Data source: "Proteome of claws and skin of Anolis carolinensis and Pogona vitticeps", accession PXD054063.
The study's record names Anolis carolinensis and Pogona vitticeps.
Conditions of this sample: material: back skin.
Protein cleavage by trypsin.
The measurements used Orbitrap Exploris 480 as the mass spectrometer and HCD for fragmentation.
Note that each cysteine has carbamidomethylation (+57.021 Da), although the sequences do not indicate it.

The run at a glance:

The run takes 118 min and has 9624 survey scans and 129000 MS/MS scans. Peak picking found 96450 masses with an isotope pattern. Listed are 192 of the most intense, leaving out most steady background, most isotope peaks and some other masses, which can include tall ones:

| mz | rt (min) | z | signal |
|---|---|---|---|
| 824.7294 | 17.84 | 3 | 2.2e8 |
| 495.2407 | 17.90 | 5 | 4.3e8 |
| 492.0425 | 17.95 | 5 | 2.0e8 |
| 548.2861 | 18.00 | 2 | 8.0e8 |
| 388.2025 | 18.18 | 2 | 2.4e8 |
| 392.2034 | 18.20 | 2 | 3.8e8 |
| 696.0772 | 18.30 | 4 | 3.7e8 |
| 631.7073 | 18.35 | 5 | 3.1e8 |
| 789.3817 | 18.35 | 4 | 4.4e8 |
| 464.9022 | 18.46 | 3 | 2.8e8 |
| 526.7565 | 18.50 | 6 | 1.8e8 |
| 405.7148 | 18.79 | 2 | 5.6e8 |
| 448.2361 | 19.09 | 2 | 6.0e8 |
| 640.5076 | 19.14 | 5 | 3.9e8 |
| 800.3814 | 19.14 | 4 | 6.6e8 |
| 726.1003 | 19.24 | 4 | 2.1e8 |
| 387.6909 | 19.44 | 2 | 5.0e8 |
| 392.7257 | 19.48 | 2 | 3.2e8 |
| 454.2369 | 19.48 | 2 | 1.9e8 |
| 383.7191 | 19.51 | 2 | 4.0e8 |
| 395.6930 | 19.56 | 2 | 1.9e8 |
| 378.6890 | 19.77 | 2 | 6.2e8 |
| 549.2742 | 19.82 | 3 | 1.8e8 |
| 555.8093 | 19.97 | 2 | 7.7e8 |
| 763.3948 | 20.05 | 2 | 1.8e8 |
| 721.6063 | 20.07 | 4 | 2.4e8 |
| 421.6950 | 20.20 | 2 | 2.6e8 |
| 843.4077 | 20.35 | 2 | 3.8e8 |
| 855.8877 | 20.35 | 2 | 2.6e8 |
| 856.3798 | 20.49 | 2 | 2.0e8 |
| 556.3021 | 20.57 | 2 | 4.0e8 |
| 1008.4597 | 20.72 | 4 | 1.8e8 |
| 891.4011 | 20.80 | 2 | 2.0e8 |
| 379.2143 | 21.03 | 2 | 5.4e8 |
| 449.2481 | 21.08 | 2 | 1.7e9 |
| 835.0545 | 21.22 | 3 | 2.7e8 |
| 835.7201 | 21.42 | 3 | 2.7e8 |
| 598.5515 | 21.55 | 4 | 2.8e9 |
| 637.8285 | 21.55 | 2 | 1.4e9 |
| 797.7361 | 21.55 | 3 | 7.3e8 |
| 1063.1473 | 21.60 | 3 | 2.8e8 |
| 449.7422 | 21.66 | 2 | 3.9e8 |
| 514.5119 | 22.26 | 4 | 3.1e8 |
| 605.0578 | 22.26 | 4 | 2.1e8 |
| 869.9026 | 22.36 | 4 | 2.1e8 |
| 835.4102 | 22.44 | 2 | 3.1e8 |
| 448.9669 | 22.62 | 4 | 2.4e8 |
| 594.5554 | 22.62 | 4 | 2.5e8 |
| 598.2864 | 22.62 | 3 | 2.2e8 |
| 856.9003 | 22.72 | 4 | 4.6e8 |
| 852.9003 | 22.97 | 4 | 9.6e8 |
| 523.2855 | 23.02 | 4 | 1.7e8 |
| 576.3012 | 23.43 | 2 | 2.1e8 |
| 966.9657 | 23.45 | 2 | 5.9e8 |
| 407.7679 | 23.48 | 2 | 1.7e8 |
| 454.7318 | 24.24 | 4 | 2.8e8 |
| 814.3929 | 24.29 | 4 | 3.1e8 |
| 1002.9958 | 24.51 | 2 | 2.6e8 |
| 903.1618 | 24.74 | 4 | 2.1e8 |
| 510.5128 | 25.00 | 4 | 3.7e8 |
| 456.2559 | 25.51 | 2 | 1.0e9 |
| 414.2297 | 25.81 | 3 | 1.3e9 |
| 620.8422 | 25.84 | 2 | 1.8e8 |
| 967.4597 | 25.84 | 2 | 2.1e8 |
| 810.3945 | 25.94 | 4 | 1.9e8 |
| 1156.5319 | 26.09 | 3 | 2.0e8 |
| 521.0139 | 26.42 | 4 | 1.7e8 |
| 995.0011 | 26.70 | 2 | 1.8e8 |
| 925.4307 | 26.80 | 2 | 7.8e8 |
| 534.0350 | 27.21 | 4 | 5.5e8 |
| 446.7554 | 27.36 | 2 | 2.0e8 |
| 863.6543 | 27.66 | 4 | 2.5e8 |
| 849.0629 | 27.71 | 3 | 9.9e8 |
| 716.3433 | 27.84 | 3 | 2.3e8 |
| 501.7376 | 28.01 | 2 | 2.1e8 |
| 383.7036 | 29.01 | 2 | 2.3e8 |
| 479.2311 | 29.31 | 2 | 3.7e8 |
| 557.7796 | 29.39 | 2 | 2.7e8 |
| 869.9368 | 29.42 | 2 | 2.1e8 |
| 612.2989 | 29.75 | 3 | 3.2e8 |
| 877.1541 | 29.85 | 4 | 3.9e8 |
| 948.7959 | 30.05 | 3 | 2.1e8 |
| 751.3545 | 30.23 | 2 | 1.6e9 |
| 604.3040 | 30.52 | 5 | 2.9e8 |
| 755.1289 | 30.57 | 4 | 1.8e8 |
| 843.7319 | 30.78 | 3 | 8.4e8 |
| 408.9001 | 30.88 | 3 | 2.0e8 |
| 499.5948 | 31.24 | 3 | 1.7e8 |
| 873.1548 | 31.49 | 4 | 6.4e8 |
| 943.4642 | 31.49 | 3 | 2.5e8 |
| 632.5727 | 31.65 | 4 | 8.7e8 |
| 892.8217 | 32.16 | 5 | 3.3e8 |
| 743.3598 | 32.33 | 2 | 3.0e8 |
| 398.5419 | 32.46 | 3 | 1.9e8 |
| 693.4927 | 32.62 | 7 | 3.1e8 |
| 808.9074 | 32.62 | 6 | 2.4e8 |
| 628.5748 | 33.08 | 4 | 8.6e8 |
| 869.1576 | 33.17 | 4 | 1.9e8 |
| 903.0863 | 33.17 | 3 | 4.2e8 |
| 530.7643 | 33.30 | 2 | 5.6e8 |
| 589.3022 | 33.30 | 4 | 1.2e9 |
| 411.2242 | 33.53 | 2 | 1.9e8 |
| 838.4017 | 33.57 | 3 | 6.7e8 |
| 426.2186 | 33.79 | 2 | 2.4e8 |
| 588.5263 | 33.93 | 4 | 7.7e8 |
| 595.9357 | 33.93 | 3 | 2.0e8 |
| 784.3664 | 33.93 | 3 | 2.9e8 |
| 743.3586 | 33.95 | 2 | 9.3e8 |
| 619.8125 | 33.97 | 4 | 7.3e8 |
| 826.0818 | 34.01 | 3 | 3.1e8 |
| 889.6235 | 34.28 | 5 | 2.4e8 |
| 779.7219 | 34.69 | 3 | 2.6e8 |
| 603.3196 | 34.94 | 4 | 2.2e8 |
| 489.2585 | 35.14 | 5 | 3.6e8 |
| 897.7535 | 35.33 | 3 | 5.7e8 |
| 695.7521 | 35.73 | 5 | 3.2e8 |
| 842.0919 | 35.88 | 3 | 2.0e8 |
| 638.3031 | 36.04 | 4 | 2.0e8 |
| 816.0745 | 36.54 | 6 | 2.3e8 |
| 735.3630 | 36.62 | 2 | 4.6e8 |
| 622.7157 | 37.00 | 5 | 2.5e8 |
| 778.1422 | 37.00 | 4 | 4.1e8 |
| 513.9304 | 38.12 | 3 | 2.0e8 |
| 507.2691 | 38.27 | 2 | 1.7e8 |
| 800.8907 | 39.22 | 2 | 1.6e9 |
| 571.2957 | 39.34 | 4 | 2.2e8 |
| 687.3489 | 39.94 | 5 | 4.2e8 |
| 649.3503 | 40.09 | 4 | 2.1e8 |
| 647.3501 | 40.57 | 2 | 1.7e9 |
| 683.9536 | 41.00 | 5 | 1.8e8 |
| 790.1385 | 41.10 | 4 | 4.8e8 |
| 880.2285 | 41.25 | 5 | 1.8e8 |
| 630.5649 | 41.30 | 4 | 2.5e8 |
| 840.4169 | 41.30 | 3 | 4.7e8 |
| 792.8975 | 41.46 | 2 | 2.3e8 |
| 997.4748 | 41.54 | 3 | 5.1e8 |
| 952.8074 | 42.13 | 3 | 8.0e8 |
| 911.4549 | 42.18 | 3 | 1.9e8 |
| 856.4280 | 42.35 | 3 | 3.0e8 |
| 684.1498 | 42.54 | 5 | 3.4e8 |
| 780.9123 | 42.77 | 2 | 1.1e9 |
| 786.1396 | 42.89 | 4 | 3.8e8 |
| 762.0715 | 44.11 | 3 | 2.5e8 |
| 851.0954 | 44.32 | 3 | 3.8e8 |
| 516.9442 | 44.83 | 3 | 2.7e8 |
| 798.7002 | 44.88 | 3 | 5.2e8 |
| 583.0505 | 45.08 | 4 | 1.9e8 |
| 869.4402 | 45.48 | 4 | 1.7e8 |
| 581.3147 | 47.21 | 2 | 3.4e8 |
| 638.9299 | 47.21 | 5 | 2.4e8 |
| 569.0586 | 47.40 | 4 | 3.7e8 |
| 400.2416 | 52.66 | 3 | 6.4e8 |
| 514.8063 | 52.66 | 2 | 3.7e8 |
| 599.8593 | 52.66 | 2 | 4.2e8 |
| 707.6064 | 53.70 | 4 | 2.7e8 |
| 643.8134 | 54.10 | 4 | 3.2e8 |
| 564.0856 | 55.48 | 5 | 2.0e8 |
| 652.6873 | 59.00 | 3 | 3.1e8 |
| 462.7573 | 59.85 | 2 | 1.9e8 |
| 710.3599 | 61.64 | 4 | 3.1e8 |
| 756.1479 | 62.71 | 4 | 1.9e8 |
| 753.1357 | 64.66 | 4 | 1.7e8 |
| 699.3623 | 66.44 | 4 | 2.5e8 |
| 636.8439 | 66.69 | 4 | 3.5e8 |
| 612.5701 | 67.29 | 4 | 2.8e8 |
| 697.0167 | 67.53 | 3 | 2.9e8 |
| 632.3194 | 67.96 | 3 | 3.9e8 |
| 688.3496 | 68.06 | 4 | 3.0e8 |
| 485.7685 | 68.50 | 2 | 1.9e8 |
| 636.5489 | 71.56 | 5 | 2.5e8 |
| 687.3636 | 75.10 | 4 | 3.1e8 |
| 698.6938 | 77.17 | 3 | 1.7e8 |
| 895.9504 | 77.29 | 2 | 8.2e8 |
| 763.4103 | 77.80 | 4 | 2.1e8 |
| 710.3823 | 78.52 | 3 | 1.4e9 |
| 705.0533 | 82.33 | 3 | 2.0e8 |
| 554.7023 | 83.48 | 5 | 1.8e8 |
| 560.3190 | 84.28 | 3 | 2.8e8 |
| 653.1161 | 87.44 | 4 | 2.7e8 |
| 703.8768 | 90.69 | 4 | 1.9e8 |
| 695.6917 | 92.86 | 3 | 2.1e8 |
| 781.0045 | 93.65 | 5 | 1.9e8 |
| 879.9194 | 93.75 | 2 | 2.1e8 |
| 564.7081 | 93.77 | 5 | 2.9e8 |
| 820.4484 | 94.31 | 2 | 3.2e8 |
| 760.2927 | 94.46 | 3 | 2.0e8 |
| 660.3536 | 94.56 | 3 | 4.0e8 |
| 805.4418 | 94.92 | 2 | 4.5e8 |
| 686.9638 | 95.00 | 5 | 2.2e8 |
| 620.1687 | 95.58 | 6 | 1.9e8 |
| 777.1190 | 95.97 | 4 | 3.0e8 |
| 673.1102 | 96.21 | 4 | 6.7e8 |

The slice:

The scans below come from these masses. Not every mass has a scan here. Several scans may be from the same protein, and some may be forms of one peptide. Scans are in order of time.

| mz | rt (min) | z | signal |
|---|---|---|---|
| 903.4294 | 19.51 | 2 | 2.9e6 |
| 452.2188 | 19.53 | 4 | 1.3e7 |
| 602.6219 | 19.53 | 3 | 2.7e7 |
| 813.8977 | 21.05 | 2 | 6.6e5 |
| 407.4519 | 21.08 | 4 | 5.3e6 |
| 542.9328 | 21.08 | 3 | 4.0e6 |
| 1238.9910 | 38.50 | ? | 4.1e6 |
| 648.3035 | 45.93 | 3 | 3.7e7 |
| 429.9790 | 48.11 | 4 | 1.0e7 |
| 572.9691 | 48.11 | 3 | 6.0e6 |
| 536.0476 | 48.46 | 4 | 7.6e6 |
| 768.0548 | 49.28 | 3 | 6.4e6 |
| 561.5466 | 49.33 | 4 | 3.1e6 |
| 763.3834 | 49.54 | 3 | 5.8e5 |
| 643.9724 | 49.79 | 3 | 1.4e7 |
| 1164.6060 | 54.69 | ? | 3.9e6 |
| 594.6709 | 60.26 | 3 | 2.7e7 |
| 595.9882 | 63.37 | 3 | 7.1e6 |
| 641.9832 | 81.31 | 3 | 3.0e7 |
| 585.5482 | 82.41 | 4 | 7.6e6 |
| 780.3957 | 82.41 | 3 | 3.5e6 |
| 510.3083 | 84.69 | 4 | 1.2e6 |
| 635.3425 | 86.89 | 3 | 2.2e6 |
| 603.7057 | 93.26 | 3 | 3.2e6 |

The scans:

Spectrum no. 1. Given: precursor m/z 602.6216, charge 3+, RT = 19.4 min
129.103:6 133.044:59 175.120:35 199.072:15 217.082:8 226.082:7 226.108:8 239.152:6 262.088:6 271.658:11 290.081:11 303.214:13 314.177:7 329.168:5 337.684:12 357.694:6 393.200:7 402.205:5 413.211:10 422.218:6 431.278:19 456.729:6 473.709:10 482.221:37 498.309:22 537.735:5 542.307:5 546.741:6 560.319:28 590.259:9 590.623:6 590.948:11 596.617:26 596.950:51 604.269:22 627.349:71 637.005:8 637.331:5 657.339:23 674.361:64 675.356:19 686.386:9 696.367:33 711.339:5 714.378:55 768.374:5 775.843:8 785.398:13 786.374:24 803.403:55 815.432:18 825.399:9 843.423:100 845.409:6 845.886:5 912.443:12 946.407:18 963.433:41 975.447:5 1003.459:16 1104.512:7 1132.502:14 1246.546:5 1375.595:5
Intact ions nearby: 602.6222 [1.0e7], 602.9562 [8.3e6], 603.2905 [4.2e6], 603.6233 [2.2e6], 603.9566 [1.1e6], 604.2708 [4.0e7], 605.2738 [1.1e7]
Assignments:
- b7, 843.423
- b5, 627.349
- y5, 674.361
- imm. C(cam), 133.044
- y6, 803.403
- b6, 714.378
- precursor-NH3(3+), 596.950
- y7, 963.433
- y7(2+), 482.221
- y1, 175.120
- b6-H2O, 696.367
- y4, 560.319
- precursor-H2O(3+), 596.617
- y6-NH3, 786.374
- y5-NH3, 657.339
- b4, 498.309
- y3, 431.278
- y7-NH3, 946.407
- a7, 815.432
- b8, 1003.459
- int. ES-H2O, 199.072
- b9, 1132.502
- y6-H2O, 785.398
- y2, 303.214
- y5(2+), 337.684
- y4-H2O(2+), 271.658
- int. EC, 290.081
- b7-H2O(2+), 413.211
- y7-NH3(2+), 473.709
- y9(2+), 590.259
- a6, 686.386
- int. ES, 217.082
- y12(2+), 775.843
- y6-H2O(2+), 393.200
- a9, 1104.512
- b5(2+), 314.177
- b6(2+), 357.694
- b2-NH3, 239.152
- b7(2+), 422.218
- int. EC-CO, 262.088
- y8(2+), 546.741
- y5-NH3(2+), 329.168
- b11, 1375.595
- y6(2+), 402.205
- b10, 1246.546
- y4-H2O, 542.307
- y8-H2O(2+), 537.735
Candidate peptides:
1) VRELESECENEQKR: 0.99
Protein: a variant or close relative of Myosin-4-like (LOC110075058, A0ABM5FMB9)

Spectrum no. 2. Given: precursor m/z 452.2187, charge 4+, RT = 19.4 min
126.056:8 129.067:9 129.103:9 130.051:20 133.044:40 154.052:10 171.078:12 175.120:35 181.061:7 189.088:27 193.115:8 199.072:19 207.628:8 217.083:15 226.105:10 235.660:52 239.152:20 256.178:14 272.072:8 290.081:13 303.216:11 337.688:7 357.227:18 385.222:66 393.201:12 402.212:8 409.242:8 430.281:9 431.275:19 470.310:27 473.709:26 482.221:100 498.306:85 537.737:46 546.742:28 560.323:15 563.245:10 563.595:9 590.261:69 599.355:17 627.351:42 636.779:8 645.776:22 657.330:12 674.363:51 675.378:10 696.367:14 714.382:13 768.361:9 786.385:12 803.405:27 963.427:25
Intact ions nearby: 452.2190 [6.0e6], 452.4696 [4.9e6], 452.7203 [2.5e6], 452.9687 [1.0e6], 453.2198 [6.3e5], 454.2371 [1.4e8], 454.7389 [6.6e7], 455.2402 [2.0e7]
Same neutral mass as scan 1, at another charge and at about the same time. Shared peaks include that scan's y3, y4, y5, y5(2+), y6, y7(2+), y8(2+) and y9(2+).
Assignments:
- y7(2+), 482.221
- b4, 498.306
- y9(2+), 590.261
- b3, 385.222
- y5, 674.363
- y8-H2O(2+), 537.737
- b5, 627.351
- imm. C(cam), 133.044
- y1, 175.120
- y8(2+), 546.742
- a4, 470.310
- int. ES-CO, 189.088
- y6, 803.405
- y7-NH3(2+), 473.709
- y10-H2O(2+), 645.776
- b2-NH3, 239.152
- int. ES-H2O, 199.072
- y3, 431.275
- a3, 357.227
- a5, 599.355
- int. ES, 217.083
- y4, 560.323
- b6-H2O, 696.367
- b2, 256.178
- b6, 714.382
- int. EC, 290.081
- y6-NH3, 786.385
- y5-NH3, 657.330
- y6-H2O(2+), 393.201
- y2, 303.216
- b3(2+), 193.115
- y3-NH3(2+), 207.628
- int. EC-H2O, 272.072
- y5(2+), 337.688
Candidate peptides:
1) VRELESECENEQKR: 0.99
Protein: a variant or close relative of Myosin-4-like (LOC110075058, A0ABM5FMB9)

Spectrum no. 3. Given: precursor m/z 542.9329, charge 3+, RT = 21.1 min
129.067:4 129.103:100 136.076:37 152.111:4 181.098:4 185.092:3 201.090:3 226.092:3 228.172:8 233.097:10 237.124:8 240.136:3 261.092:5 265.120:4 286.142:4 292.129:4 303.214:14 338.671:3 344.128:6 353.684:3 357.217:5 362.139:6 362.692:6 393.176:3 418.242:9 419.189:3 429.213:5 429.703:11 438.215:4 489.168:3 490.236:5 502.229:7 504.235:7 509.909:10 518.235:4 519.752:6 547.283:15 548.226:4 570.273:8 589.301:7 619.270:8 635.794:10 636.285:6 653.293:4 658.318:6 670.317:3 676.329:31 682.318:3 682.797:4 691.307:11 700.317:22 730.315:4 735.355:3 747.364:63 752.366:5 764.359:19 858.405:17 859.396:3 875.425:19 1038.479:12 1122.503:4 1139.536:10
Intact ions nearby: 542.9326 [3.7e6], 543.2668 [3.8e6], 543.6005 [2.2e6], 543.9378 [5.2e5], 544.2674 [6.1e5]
Assignments:
- y1-H2O, 129.103
- y6, 747.364
- imm. Y, 136.076
- y5, 676.329
- y11(2+), 700.317
- y7, 875.425
- y12(2+), 764.359
- y7-NH3, 858.405
- y4, 547.283
- y2, 303.214
- y8, 1038.479
- y11-H2O(2+), 691.307
- y7-NH3(2+), 429.703
- y9, 1139.536
- int. MT, 233.097
- y10(2+), 635.794
- y12(3+), 509.909
- y3, 418.242
- int. TY-CO, 237.124
- b2, 228.172
- y9(2+), 570.273
- b5, 589.301
- int. EMT-H2O, 344.128
- int. EMT, 362.139
- y8(2+), 519.752
- y5-H2O, 658.318
- b6, 752.366
- y7-H2O(2+), 429.213
- int. EM, 261.092
- b3, 357.217
- int. KEMT, 490.236
- y2(2+), 152.111
- int. YQ, 292.129
- y7(2+), 438.215
- y9-NH3, 1122.503
- int. TY, 265.120
- int. TYQ, 393.176
- y5(2+), 338.671
Candidate peptides:
1) VKEMTYQAEEDRK: 0.99
Protein: a variant or close relative of Myosin-4-like (LOC110075058, A0ABM5FMB9)

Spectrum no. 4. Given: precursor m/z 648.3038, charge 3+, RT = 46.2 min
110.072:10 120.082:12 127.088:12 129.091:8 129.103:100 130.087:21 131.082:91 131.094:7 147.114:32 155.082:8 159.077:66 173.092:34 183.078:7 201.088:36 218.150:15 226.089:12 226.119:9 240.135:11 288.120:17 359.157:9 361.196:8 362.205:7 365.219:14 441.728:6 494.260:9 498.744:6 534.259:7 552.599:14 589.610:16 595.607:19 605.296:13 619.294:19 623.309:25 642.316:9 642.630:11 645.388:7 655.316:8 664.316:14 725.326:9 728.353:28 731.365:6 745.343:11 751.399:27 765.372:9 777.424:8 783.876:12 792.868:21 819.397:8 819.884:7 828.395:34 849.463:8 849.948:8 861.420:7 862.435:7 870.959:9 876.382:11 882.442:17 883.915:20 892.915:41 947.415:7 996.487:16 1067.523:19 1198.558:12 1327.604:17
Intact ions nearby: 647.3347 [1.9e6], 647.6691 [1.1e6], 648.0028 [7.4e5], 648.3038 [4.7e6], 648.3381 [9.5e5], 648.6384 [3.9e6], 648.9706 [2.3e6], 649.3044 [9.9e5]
Assignments:
- y1-H2O, 129.103
- a2, 131.082
- b2, 159.077
- y15(2+), 892.915
- int. AE, 201.088
- int. AE-CO, 173.092
- y14(2+), 828.395
- y1, 147.114
- y12(2+), 728.353
- y6, 751.399
- y5, 623.309
- y13(2+), 792.868
- y1-NH3, 130.087
- y15-H2O(2+), 883.915
- y16(3+), 619.294
- y9, 1067.523
- y11, 1327.604
- b3, 288.120
- y7, 882.442
- y8, 996.487
- y2, 218.150
- y11(2+), 664.316
- y14(3+), 552.599
- y3, 365.219
- y5-H2O, 605.296
- y13-H2O(2+), 783.876
- imm. F, 120.082
- y10, 1198.558
- precursor-NH3(3+), 642.630
- b8, 876.382
- b7, 745.343
- b4, 359.157
- y4, 494.260
- b13(2+), 725.326
- y14-H2O(2+), 819.397
- y14-NH3(2+), 819.884
- b9, 947.415
- int. AE-H2O, 183.078
- y9(2+), 534.259
- y7(2+), 441.728
- y8(2+), 498.744
Candidate peptides:
1) SAEAEKEMANMKEEFAK: 0.99
Protein: a variant or close relative of Myosin-4-like (LOC110075058, A0ABM5FMB9)

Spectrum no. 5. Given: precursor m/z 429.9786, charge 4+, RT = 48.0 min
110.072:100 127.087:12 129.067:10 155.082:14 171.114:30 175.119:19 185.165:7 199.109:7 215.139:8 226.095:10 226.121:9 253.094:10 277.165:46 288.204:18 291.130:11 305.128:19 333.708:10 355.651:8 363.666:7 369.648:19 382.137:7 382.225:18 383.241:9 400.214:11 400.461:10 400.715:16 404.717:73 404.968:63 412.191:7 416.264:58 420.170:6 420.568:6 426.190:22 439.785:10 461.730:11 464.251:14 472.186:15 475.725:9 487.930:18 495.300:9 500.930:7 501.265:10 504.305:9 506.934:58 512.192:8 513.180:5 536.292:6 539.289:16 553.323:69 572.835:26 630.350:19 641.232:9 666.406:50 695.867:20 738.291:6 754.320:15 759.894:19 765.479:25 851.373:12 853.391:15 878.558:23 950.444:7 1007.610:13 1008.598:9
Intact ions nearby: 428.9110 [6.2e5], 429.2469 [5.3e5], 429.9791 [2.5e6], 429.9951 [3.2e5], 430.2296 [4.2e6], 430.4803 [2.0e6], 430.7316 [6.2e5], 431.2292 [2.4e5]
Assignments:
- imm. H, 110.072
- y14(4+), 404.717
- y4, 553.323
- y14(4+) M+1, 404.968
- y13(3+), 506.934
- y3, 416.264
- y5, 666.406
- y4(2+), 277.165
- a2, 171.114
- y9(2+), 572.835
- y6, 765.479
- y7, 878.558
- y11(2+), 695.867
- y10(2+), 630.350
- y1, 175.119
- y13(2+), 759.894
- y9(3+), 382.225
- y2, 288.204
- y12(3+), 487.930
- y14(3+), 539.289
- int. PGAMD, 472.186
- int. PG, 155.082
- y11(3+), 464.251
- y8, 1007.610
- int. PG-CO, 127.087
- int. DH, 253.094
- y7(2+), 439.785
- int. GA, 129.067
- y5(2+), 333.708
- y6(2+), 383.241
- y8-H2O(2+), 495.300
- y8(2+), 504.305
- int. PGA, 226.121
- b7(2+), 355.651
- int. DHE, 382.137
- b2, 199.109
- b8(2+), 420.170
- y4-NH3, 536.292
- y10(3+), 420.568
- int. MDHE, 513.180
Candidate peptides:
1) TPGAMDHELVLHQLR: 0.99
Protein: a variant or close relative of Myosin-4-like (LOC110075058, A0ABM5FMB9)

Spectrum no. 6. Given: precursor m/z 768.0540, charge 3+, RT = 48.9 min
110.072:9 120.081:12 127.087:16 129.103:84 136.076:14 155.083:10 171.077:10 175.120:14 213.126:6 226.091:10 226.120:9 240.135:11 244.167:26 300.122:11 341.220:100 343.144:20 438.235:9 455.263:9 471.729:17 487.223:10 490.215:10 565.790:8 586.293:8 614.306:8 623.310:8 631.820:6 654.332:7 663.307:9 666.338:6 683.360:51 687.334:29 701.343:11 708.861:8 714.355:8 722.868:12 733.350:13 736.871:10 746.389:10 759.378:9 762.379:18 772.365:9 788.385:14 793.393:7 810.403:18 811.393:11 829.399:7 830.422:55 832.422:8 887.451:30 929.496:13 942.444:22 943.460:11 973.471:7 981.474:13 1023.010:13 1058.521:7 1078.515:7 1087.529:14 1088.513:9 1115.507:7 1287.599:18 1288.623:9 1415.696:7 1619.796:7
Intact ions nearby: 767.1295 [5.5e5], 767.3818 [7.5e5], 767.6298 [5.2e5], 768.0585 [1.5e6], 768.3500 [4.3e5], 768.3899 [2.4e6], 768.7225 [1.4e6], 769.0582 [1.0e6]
Assignments:
- y3, 341.220
- y1-H2O, 129.103
- y7, 830.422
- y6, 683.360
- b9, 887.451
- b7, 687.334
- y2, 244.167
- int. PMN, 343.144
- y11, 1287.599
- precursor-NH3(3+), 762.379
- b15(2+), 810.403
- y20(2+), 1087.529
- b8, 788.385
- y8, 929.496
- b18(2+), 981.474
- y19(2+), 1023.010
- imm. F, 120.081
- b2-H2O, 240.135
- b14(2+), 736.871
- b5, 487.223
- int. FPMN, 490.215
- y4, 455.263
- y4-NH3, 438.235
- b11(2+), 565.790
- b12(2+), 623.310
- b12-H2O(2+), 614.306
- b15, 1619.796
- b20(2+), 1078.515
- y12, 1415.696
- y6-NH3, 666.338
Candidate peptides:
1) KEGGDTVTVKDDQVFPMNPPK: 0.99
Protein: a variant or close relative of Myosin-4-like (LOC110075058, A0ABM5FMB9)

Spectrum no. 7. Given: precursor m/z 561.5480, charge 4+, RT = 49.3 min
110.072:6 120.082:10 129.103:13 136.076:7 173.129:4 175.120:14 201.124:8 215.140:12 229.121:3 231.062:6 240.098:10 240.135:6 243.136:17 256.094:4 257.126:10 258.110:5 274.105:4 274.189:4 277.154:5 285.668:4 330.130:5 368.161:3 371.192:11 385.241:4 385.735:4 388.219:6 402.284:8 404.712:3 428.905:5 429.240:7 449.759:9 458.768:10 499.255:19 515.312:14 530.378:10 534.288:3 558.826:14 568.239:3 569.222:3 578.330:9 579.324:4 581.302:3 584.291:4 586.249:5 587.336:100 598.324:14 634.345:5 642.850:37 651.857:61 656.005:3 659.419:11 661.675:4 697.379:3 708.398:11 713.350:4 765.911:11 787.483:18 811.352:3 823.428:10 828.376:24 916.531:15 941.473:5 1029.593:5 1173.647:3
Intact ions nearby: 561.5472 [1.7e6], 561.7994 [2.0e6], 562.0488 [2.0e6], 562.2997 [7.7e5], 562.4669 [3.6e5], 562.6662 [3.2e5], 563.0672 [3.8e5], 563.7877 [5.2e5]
Assignments:
- y10(2+), 587.336
- y11(2+), 651.857
- y11-H2O(2+), 642.850
- b7, 828.376
- b4, 499.255
- y6, 787.483
- b2, 243.136
- y7, 916.531
- y1, 175.120
- y8(2+), 515.312
- b5, 598.324
- y9(2+), 558.826
- a2, 215.140
- y5, 659.419
- b3, 371.192
- y12(2+), 708.398
- y13(2+), 765.911
- int. QQ, 257.126
- y7(2+), 458.768
- y4, 530.378
- y14(2+), 823.428
- int. EQ-H2O, 240.098
- y10-H2O(2+), 578.330
- y7-H2O(2+), 449.759
- int. SL, 201.124
- y3, 402.284
- int. DD, 231.062
- b8, 941.473
- int. EQ, 258.110
- int. VDD, 330.130
- b6, 713.350
- int. SL-CO, 173.129
- y6-H2O(2+), 385.241
- int. EGS, 274.105
- y6-NH3(2+), 385.735
- y2, 274.189
- int. EGS-H2O, 256.094
- b7-NH3, 811.352
- b5-NH3, 581.302
- y10, 1173.647
- int. DL, 229.121
Candidate peptides:
1) LEQQVDDLEGSLEQEKKVR: 0.99
Protein: a variant or close relative of Myosin-4-like (LOC110075058, A0ABM5FMB9)

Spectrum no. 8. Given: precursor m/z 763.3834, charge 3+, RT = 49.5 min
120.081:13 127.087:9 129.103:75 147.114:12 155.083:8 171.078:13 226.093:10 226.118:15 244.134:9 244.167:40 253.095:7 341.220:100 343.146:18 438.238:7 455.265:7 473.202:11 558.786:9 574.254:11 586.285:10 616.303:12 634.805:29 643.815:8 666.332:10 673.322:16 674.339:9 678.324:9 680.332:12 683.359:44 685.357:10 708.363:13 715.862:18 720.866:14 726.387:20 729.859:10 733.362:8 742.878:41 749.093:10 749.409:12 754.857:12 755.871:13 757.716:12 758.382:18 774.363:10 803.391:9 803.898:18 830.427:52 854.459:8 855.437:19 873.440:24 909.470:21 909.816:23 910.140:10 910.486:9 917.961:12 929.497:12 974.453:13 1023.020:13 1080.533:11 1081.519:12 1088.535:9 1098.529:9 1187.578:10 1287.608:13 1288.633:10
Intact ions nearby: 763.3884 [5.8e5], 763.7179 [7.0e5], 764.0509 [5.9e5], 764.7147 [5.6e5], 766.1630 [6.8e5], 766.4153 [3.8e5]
Assignments:
- y3, 341.220
- y1-H2O, 129.103
- y7, 830.427
- y6, 683.359
- y2, 244.167
- b9, 873.440
- b9-H2O, 855.437
- b15(2+) M+1, 803.898
- int. PMN, 343.146
- b7, 673.322
- b2-H2O, 226.118
- b14-H2O(2+), 720.866
- b4-NH3(2+), 171.078
- imm. F, 120.081
- b18(2+), 974.453
- y19(2+), 1023.020
- y12(2+), 708.363
- y11, 1287.608
- precursor-NH3(3+), 757.716
- b12(2+), 616.303
- y8, 929.497
- b13(2+), 680.332
- y1, 147.114
- b5, 473.202
- b6, 574.254
- y20(2+), 1080.533
- b8, 774.363
- b14(2+), 729.859
- y6-NH3, 666.332
- b2, 244.134
- b15(2+), 803.391
- b11-H2O, 1098.529
- b11(2+), 558.786
- y4, 455.265
- y4-NH3, 438.238
Candidate peptides:
1) KDGGDTVTVKDDQVFPMNPPK: 0.99
Protein: a variant or close relative of Myosin-4-like (LOC110075058, A0ABM5FMB9)

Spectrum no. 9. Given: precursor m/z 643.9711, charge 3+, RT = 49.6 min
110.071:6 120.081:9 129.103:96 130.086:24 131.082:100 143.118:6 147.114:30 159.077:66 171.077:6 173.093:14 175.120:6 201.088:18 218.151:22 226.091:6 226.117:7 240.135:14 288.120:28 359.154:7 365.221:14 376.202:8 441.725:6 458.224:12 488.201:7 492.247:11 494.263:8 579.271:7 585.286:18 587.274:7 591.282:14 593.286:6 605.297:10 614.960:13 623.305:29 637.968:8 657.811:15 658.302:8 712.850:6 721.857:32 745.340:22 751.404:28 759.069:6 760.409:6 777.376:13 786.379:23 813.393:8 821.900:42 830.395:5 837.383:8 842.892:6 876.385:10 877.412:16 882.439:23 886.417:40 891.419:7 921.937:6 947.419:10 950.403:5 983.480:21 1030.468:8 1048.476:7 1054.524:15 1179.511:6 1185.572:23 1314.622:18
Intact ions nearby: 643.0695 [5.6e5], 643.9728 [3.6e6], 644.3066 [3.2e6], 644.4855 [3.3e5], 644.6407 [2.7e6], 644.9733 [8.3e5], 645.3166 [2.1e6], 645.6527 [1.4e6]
Assignments:
- a2, 131.082
- y1-H2O, 129.103
- b2, 159.077
- y14(2+), 821.900
- y15(2+), 886.417
- y12(2+), 721.857
- y1, 147.114
- y5, 623.305
- y6, 751.404
- b3, 288.120
- y1-NH3, 130.086
- y13(2+), 786.379
- y7, 882.439
- y10, 1185.572
- b7, 745.340
- y2, 218.151
- y8, 983.480
- int. AE, 201.088
- y11, 1314.622
- y15-H2O(2+), 877.412
- y11(2+), 657.811
- y9, 1054.524
- int. AT, 173.093
- y15(3+), 591.282
- y3, 365.221
- y16(3+), 614.960
- y13-H2O(2+), 777.376
- int. EAEK, 458.224
- y8(2+), 492.247
- b8, 876.385
- y5-H2O, 605.297
- b9, 947.419
- imm. F, 120.081
- precursor-H2O(3+), 637.968
- y4, 494.263
- b10-H2O, 1030.468
- y6(2+), 376.202
- y14-NH3(2+), 813.393
- b4, 359.154
- b10, 1048.476
- b5, 488.201
- y10(2+), 593.286
- y7(2+), 441.725
- y16(2+), 921.937
- b11, 1179.511
- y12-H2O(2+), 712.850
Candidate peptides:
1) SAEAEKEMATMKEEFAK: 0.99
Protein: a variant or close relative of Myosin-4-like (LOC110075058, A0ABM5FMB9)

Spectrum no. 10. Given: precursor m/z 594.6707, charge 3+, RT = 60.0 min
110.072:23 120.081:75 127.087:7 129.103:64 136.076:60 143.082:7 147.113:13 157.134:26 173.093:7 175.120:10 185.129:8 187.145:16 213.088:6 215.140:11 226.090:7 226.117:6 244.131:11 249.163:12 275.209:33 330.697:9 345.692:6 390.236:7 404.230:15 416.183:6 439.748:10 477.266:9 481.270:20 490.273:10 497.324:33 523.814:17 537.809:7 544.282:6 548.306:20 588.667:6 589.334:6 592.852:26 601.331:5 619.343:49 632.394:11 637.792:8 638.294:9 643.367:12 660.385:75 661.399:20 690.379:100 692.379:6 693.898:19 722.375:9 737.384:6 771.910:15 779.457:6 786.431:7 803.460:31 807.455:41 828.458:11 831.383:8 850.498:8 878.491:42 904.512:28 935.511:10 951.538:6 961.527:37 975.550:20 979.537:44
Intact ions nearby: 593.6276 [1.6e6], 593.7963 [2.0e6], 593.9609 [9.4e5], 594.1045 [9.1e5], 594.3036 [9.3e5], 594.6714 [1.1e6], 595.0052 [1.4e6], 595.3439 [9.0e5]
Assignments:
- y7, 690.379
- b5, 660.385
- imm. F, 120.081
- y1-H2O, 129.103
- imm. Y, 136.076
- y6, 619.343
- b8, 979.537
- b7, 878.491
- b6, 807.455
- b8-H2O, 961.527
- b4, 497.324
- y2, 275.209
- y8, 803.460
- y9, 904.512
- int. IA-CO, 157.134
- y10, 975.550
- y5, 548.306
- b8-H2O(2+), 481.270
- int. TI-CO, 187.145
- b6(2+), 404.230
- y1, 147.113
- b4(2+), 249.163
- a5, 632.394
- int. DK, 244.131
- int. TI, 215.140
- b8(2+), 490.273
- b7(2+), 439.748
- y4, 477.266
- b5(2+), 330.697
- int. IA, 185.129
- a7, 850.498
- y3, 390.236
- y8-NH3, 786.431
- b9-H2O(2+), 537.809
- int. AA, 143.082
- int. AT, 173.093
- y7(2+), 345.692
- a8, 951.538
- precursor-H2O(3+), 588.667
- a6, 779.457
- y6-H2O, 601.331
Candidate peptides:
1) RVIQYFATIAAASDKK: 0.99
Protein: a variant or close relative of Myosin-4-like (LOC110075058, A0ABM5FMB9)

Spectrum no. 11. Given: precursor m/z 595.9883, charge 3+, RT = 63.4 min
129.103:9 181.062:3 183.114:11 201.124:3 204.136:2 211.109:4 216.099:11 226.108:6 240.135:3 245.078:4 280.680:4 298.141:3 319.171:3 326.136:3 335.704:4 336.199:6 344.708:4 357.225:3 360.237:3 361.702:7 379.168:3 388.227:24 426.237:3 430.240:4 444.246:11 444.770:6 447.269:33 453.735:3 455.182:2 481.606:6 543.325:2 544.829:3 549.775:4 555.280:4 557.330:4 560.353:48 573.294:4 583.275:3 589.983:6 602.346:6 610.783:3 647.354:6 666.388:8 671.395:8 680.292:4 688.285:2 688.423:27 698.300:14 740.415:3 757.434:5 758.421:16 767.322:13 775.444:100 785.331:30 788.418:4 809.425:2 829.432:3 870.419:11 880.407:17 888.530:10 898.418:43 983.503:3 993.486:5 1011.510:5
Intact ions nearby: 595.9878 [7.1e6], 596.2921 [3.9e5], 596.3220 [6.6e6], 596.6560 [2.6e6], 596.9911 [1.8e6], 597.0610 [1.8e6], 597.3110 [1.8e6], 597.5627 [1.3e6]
Assignments:
- y7, 775.444
- y5, 560.353
- b8, 898.418
- y4, 447.269
- b7, 785.331
- y7(2+), 388.227
- b8-H2O, 880.407
- y7-NH3, 758.421
- b6, 698.300
- b7-H2O, 767.322
- a8, 870.419
- a2, 183.114
- int. KDSL, 444.246
- int. SQ, 216.099
- y8, 888.530
- y1-H2O, 129.103
- y12(2+), 666.388
- y6-NH3, 671.395
- y11(2+), 602.346
- y8(2+), 444.770
- y6-NH3(2+), 336.199
- precursor-H2O(3+), 589.983
- b9, 1011.510
- b9-H2O, 993.486
- y7-H2O, 757.434
- int. DE, 245.078
- y6-H2O(2+), 335.704
- y5(2+), 280.680
- b6-H2O, 680.292
- b2, 211.109
- y6(2+), 344.708
- a5, 555.280
- y14(2+), 788.418
- y4-NH3, 430.240
- b10(2+), 549.775
- a9, 983.503
- b3, 326.136
- b5, 583.275
- int. SL, 201.124
- y3, 360.237
- a3, 298.141
- y10(2+), 544.829
- int. LSR, 357.225
- y2, 204.136
- y5-NH3, 543.325
- b4, 455.182
Candidate peptides:
1) [Gln->pyro-Glu]-QVDEKDSLISQLSRGK: 0.99
Protein: a variant or close relative of Myosin-4-like (LOC110075058, A0ABM5FMB9)

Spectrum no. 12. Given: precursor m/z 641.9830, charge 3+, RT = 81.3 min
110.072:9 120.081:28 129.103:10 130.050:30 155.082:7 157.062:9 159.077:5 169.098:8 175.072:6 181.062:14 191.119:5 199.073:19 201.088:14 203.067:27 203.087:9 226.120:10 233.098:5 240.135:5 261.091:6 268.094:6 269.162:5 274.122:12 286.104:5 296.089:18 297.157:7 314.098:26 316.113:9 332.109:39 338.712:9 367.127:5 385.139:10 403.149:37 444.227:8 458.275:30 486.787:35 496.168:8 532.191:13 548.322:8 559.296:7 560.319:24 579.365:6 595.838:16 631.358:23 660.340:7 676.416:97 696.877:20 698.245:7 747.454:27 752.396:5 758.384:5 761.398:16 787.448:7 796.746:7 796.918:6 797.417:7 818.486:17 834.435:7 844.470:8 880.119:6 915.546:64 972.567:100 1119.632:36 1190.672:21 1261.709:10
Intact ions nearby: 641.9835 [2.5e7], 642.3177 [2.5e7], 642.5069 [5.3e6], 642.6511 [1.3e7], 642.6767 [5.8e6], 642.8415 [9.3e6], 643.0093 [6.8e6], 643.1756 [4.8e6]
Assignments:
- y9, 972.567
- y5, 676.416
- y8, 915.546
- b3, 332.109
- b4, 403.149
- y10, 1119.632
- y9(2+), 486.787
- b1, 130.050
- y8(2+), 458.275
- imm. F, 120.081
- y6, 747.454
- int. SD, 203.067
- b3-H2O, 314.098
- y10(2+), 560.319
- y12(2+), 631.358
- y11, 1190.672
- y13(2+), 696.877
- b2-H2O, 199.073
- y7, 818.486
- y14(2+), 761.398
- y11(2+), 595.838
- int. AE, 201.088
- b5, 532.191
- int. MAA, 274.122
- b4-H2O, 385.139
- y12, 1261.709
- int. GPA, 226.120
- y1-H2O, 129.103
- int. DAE, 316.113
- y5(2+), 338.712
- int. MA, 203.087
- int. PA, 169.098
- int. GPAA, 297.157
- y15(2+) M+1, 797.417
- int. GP, 155.082
- y15(2+), 796.918
- int. SD-CO, 175.072
- int. EM, 261.091
- y4, 579.365
- int. PAA, 240.135
- int. EM-CO, 233.098
- y14-H2O(2+), 752.396
Candidate peptides:
1) [Acetyl]-SSDAEMAAFGPAAPYLRK: 0.99
Protein: a variant or close relative of Myosin-4-like (LOC110075058, A0ABM5FMB9)

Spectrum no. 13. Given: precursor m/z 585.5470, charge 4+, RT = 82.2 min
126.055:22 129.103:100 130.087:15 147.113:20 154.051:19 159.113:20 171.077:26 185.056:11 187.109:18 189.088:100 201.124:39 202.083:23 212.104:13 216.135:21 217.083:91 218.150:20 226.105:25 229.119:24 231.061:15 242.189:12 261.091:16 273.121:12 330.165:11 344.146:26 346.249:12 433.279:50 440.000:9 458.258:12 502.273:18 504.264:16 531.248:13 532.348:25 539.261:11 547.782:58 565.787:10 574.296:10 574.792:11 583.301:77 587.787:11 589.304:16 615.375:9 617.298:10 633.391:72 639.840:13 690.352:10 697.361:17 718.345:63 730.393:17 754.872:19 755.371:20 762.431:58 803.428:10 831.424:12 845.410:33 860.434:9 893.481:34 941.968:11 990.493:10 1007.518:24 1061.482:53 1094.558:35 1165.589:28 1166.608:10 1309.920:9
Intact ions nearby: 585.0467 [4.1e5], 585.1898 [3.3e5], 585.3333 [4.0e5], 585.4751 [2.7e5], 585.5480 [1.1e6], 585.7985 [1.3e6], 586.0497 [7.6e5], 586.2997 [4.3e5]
Assignments:
- y1-H2O, 129.103
- a2, 189.088
- b2, 217.083
- y11(2+), 583.301
- y6, 633.391
- b6, 718.345
- y7, 762.431
- y10(2+), 547.782
- b9, 1061.482
- y4, 433.279
- y2-NH3, 201.124
- y10, 1094.558
- y8, 893.481
- y11, 1165.589
- int. IDD, 344.146
- y5, 532.348
- int. ID, 229.119
- y9, 1007.518
- int. SN, 202.083
- int. SK, 216.135
- y2, 218.150
- y14(2+) M+1, 755.371
- int. VS-CO, 159.113
- y1, 147.113
- y14(2+), 754.872
- int. ELKM, 502.273
- int. VS, 187.109
- y13(2+), 697.361
- int. ME, 261.091
- y9(2+), 504.264
- b5, 589.304
- int. DD, 231.061
- y1-NH3, 130.087
- y12(2+), 639.840
- b9(2+), 531.248
- y3, 346.249
- int. ASN, 273.121
- b7, 831.424
- int. LK, 242.189
- b4, 458.258
- y10-NH3(2+), 539.261
- b10(2+), 587.787
- y11-NH3(2+), 574.792
- b3, 330.165
- y11-H2O(2+), 574.296
- a6, 690.352
- y9-NH3, 990.493
- y6-H2O, 615.375
Candidate peptides:
1) SELKMEIDDLASNMETVSKAK: 0.99
Protein: a variant or close relative of Myosin-4-like (LOC110075058, A0ABM5FMB9)

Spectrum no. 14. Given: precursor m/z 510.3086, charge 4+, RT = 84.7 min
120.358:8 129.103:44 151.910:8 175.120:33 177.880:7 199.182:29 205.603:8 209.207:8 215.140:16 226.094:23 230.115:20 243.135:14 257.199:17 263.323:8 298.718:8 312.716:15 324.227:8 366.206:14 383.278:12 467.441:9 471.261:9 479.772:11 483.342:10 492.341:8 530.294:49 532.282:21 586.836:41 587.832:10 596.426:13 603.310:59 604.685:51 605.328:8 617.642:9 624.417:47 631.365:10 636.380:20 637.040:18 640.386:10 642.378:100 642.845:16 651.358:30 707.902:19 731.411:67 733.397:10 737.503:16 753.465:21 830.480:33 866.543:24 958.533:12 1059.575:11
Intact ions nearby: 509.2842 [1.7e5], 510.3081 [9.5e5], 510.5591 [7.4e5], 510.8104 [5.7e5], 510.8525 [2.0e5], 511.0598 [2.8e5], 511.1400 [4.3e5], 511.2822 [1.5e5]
Assignments:
- y16(3+), 642.378
- y6, 731.411
- y5, 603.310
- y15(3+), 604.685
- y9(2+), 530.294
- b5, 624.417
- y10(2+), 586.836
- y1, 175.120
- y7, 830.480
- y11(2+), 651.358
- a2, 199.182
- b7, 866.543
- y4, 532.282
- int. TQ, 230.115
- y12(2+), 707.902
- int. LT, 215.140
- y11-NH3(2+), 642.845
- b6, 737.503
- b5(2+), 312.716
- int. LE, 243.135
- y6(2+), 366.206
- a5, 596.426
- b3, 383.278
- y8, 958.533
- y9, 1059.575
- y8(2+), 479.772
- y8-NH3(2+), 471.261
Candidate peptides:
1) ILRIQLELTQVKAEIDR: 0.99
Protein: a variant or close relative of Myosin-4-like (LOC110075058, A0ABM5FMB9)

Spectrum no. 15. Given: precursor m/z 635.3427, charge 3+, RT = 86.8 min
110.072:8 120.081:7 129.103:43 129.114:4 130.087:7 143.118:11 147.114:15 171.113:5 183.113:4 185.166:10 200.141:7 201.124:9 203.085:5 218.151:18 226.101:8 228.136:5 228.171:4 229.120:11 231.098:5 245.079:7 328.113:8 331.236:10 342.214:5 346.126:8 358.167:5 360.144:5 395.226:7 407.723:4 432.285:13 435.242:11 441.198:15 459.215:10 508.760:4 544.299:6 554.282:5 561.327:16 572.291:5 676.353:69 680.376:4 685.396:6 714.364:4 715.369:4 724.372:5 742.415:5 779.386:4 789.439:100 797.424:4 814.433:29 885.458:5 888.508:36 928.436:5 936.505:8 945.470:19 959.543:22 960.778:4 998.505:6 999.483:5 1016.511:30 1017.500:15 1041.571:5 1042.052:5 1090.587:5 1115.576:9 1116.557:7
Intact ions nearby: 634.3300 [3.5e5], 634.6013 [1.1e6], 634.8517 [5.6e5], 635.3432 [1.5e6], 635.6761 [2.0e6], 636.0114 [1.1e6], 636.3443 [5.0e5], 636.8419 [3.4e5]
Assignments:
- y7, 789.439
- y6, 676.353
- y1-H2O, 129.103
- y8, 888.508
- b9, 1016.511
- b7, 814.433
- y9, 959.543
- b8, 945.470
- y2, 218.151
- y5, 561.327
- y1, 147.114
- y4, 432.285
- int. LD, 229.120
- int. AV-CO, 143.118
- y3, 331.236
- b10, 1115.576
- y2-NH3, 201.124
- int. DET, 346.126
- int. DET-H2O, 328.113
- y1-NH3, 130.087
- y2-H2O, 200.141
- y7(2+), 395.226
- int. DE, 245.079
- b6, 685.396
- y5-NH3, 544.299
- b9-H2O, 998.505
- y10, 1090.587
- int. AV, 171.113
- b9-NH3, 999.483
- int. TE, 231.098
- int. MA, 203.085
- int. TEE, 360.144
- int. NL, 228.136
- b8-NH3, 928.436
- b3, 342.214
- b7(2+), 407.723
- b9(2+), 508.760
- b2, 228.171
Candidate peptides:
1) VKNLTEEMAVLDETIAK: 0.99
Protein: a variant or close relative of Myosin-4-like (LOC110075058, A0ABM5FMB9)

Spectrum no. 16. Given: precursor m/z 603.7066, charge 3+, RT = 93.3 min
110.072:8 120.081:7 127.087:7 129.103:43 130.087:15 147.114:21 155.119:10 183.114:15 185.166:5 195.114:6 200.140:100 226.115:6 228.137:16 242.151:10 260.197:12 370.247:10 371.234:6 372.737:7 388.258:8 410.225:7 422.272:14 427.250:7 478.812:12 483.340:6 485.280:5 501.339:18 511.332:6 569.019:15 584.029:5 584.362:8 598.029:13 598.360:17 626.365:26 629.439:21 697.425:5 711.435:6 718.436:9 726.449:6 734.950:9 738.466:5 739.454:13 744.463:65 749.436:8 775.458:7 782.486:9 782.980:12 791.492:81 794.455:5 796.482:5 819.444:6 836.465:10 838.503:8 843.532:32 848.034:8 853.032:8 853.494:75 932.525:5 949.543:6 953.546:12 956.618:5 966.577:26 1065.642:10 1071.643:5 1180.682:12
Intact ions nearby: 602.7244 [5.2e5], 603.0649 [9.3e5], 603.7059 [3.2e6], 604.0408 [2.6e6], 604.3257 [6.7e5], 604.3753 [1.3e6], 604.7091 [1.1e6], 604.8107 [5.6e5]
Assignments:
- a2, 200.140
- y13(2+), 791.492
- b7, 853.494
- y6, 744.463
- y1-H2O, 129.103
- y7, 843.532
- b8, 966.577
- y5, 629.439
- y1, 147.114
- y4, 501.339
- precursor-NH3(3+) M+1, 598.360
- b2, 228.137
- y1-NH3, 130.087
- y7(2+), 422.272
- precursor-NH3(3+), 598.029
- y2, 260.197
- y13-NH3(2+), 782.980
- b10, 1180.682
- y8(2+), 478.812
- int. LQ, 242.151
- b7-NH3, 836.465
- y3-H2O, 370.247
- b9, 1065.642
- y13-H2O(2+), 782.486
- y12(2+), 734.950
- y14(2+), 848.034
- y3, 388.258
- y6(2+), 372.737
- b7(2+), 427.250
- b13(2+), 775.458
- y3-NH3, 371.234
- y6-H2O, 726.449
- b8-NH3, 949.543
- b12(2+), 711.435
- y8, 956.618
- b6, 738.466
- y9, 1071.643
Candidate peptides:
1) NLLRLQDLVDKLQLK: 0.50
2) NILRLQDLVDKLQLK: 0.50
These differ only by I and L, which have the same mass.
Protein: a variant or close relative of Myosin-4-like (LOC110075058, A0ABM5FMB9)

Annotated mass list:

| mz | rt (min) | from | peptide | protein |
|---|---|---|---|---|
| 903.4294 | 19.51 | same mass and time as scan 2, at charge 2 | VRELESECENEQKR | a variant or close relative of Myosin-4-like (A0ABM5FMB9) |
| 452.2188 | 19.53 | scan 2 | VRELESECENEQKR | a variant or close relative of Myosin-4-like (A0ABM5FMB9) |
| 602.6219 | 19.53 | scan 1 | VRELESECENEQKR | a variant or close relative of Myosin-4-like (A0ABM5FMB9) |
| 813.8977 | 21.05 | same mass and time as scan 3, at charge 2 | VKEMTYQAEEDRK | a variant or close relative of Myosin-4-like (A0ABM5FMB9) |
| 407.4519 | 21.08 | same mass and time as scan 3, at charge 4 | VKEMTYQAEEDRK | a variant or close relative of Myosin-4-like (A0ABM5FMB9) |
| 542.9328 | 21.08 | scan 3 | VKEMTYQAEEDRK | a variant or close relative of Myosin-4-like (A0ABM5FMB9) |
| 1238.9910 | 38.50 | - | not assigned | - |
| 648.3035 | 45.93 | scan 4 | SAEAEKEMANMKEEFAK | a variant or close relative of Myosin-4-like (A0ABM5FMB9) |
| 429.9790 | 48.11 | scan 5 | TPGAMDHELVLHQLR | a variant or close relative of Myosin-4-like (A0ABM5FMB9) |
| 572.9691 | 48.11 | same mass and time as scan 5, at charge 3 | TPGAMDHELVLHQLR | a variant or close relative of Myosin-4-like (A0ABM5FMB9) |
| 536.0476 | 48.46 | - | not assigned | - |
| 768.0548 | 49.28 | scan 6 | KEGGDTVTVKDDQVFPMNPPK | a variant or close relative of Myosin-4-like (A0ABM5FMB9) |
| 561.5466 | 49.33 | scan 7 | LEQQVDDLEGSLEQEKKVR | a variant or close relative of Myosin-4-like (A0ABM5FMB9) |
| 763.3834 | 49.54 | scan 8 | KDGGDTVTVKDDQVFPMNPPK | a variant or close relative of Myosin-4-like (A0ABM5FMB9) |
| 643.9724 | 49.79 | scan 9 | SAEAEKEMATMKEEFAK | a variant or close relative of Myosin-4-like (A0ABM5FMB9) |
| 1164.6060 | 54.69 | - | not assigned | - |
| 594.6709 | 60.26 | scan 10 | RVIQYFATIAAASDKK | a variant or close relative of Myosin-4-like (A0ABM5FMB9) |
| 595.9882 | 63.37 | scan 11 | [Gln->pyro-Glu]-QVDEKDSLISQLSRGK | a variant or close relative of Myosin-4-like (A0ABM5FMB9) |
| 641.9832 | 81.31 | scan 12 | [Acetyl]-SSDAEMAAFGPAAPYLRK | a variant or close relative of Myosin-4-like (A0ABM5FMB9) |
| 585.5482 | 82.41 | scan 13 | SELKMEIDDLASNMETVSKAK | a variant or close relative of Myosin-4-like (A0ABM5FMB9) |
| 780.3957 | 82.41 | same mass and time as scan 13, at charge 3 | SELKMEIDDLASNMETVSKAK | a variant or close relative of Myosin-4-like (A0ABM5FMB9) |
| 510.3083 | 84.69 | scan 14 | ILRIQLELTQVKAEIDR | a variant or close relative of Myosin-4-like (A0ABM5FMB9) |
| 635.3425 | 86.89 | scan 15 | VKNLTEEMAVLDETIAK | a variant or close relative of Myosin-4-like (A0ABM5FMB9) |
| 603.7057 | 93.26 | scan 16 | NLLRLQDLVDKLQLK (I or L uncertain) | a variant or close relative of Myosin-4-like (A0ABM5FMB9) |

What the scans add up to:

- Scans 1, 2, 3, 4, 5, 6, 7, 8, 9, 10, 11, 12, 13, 14, 15 and 16: 15 peptides of Myosin-4-like (LOC110075058, A0ABM5FMB9) or of its close relatives.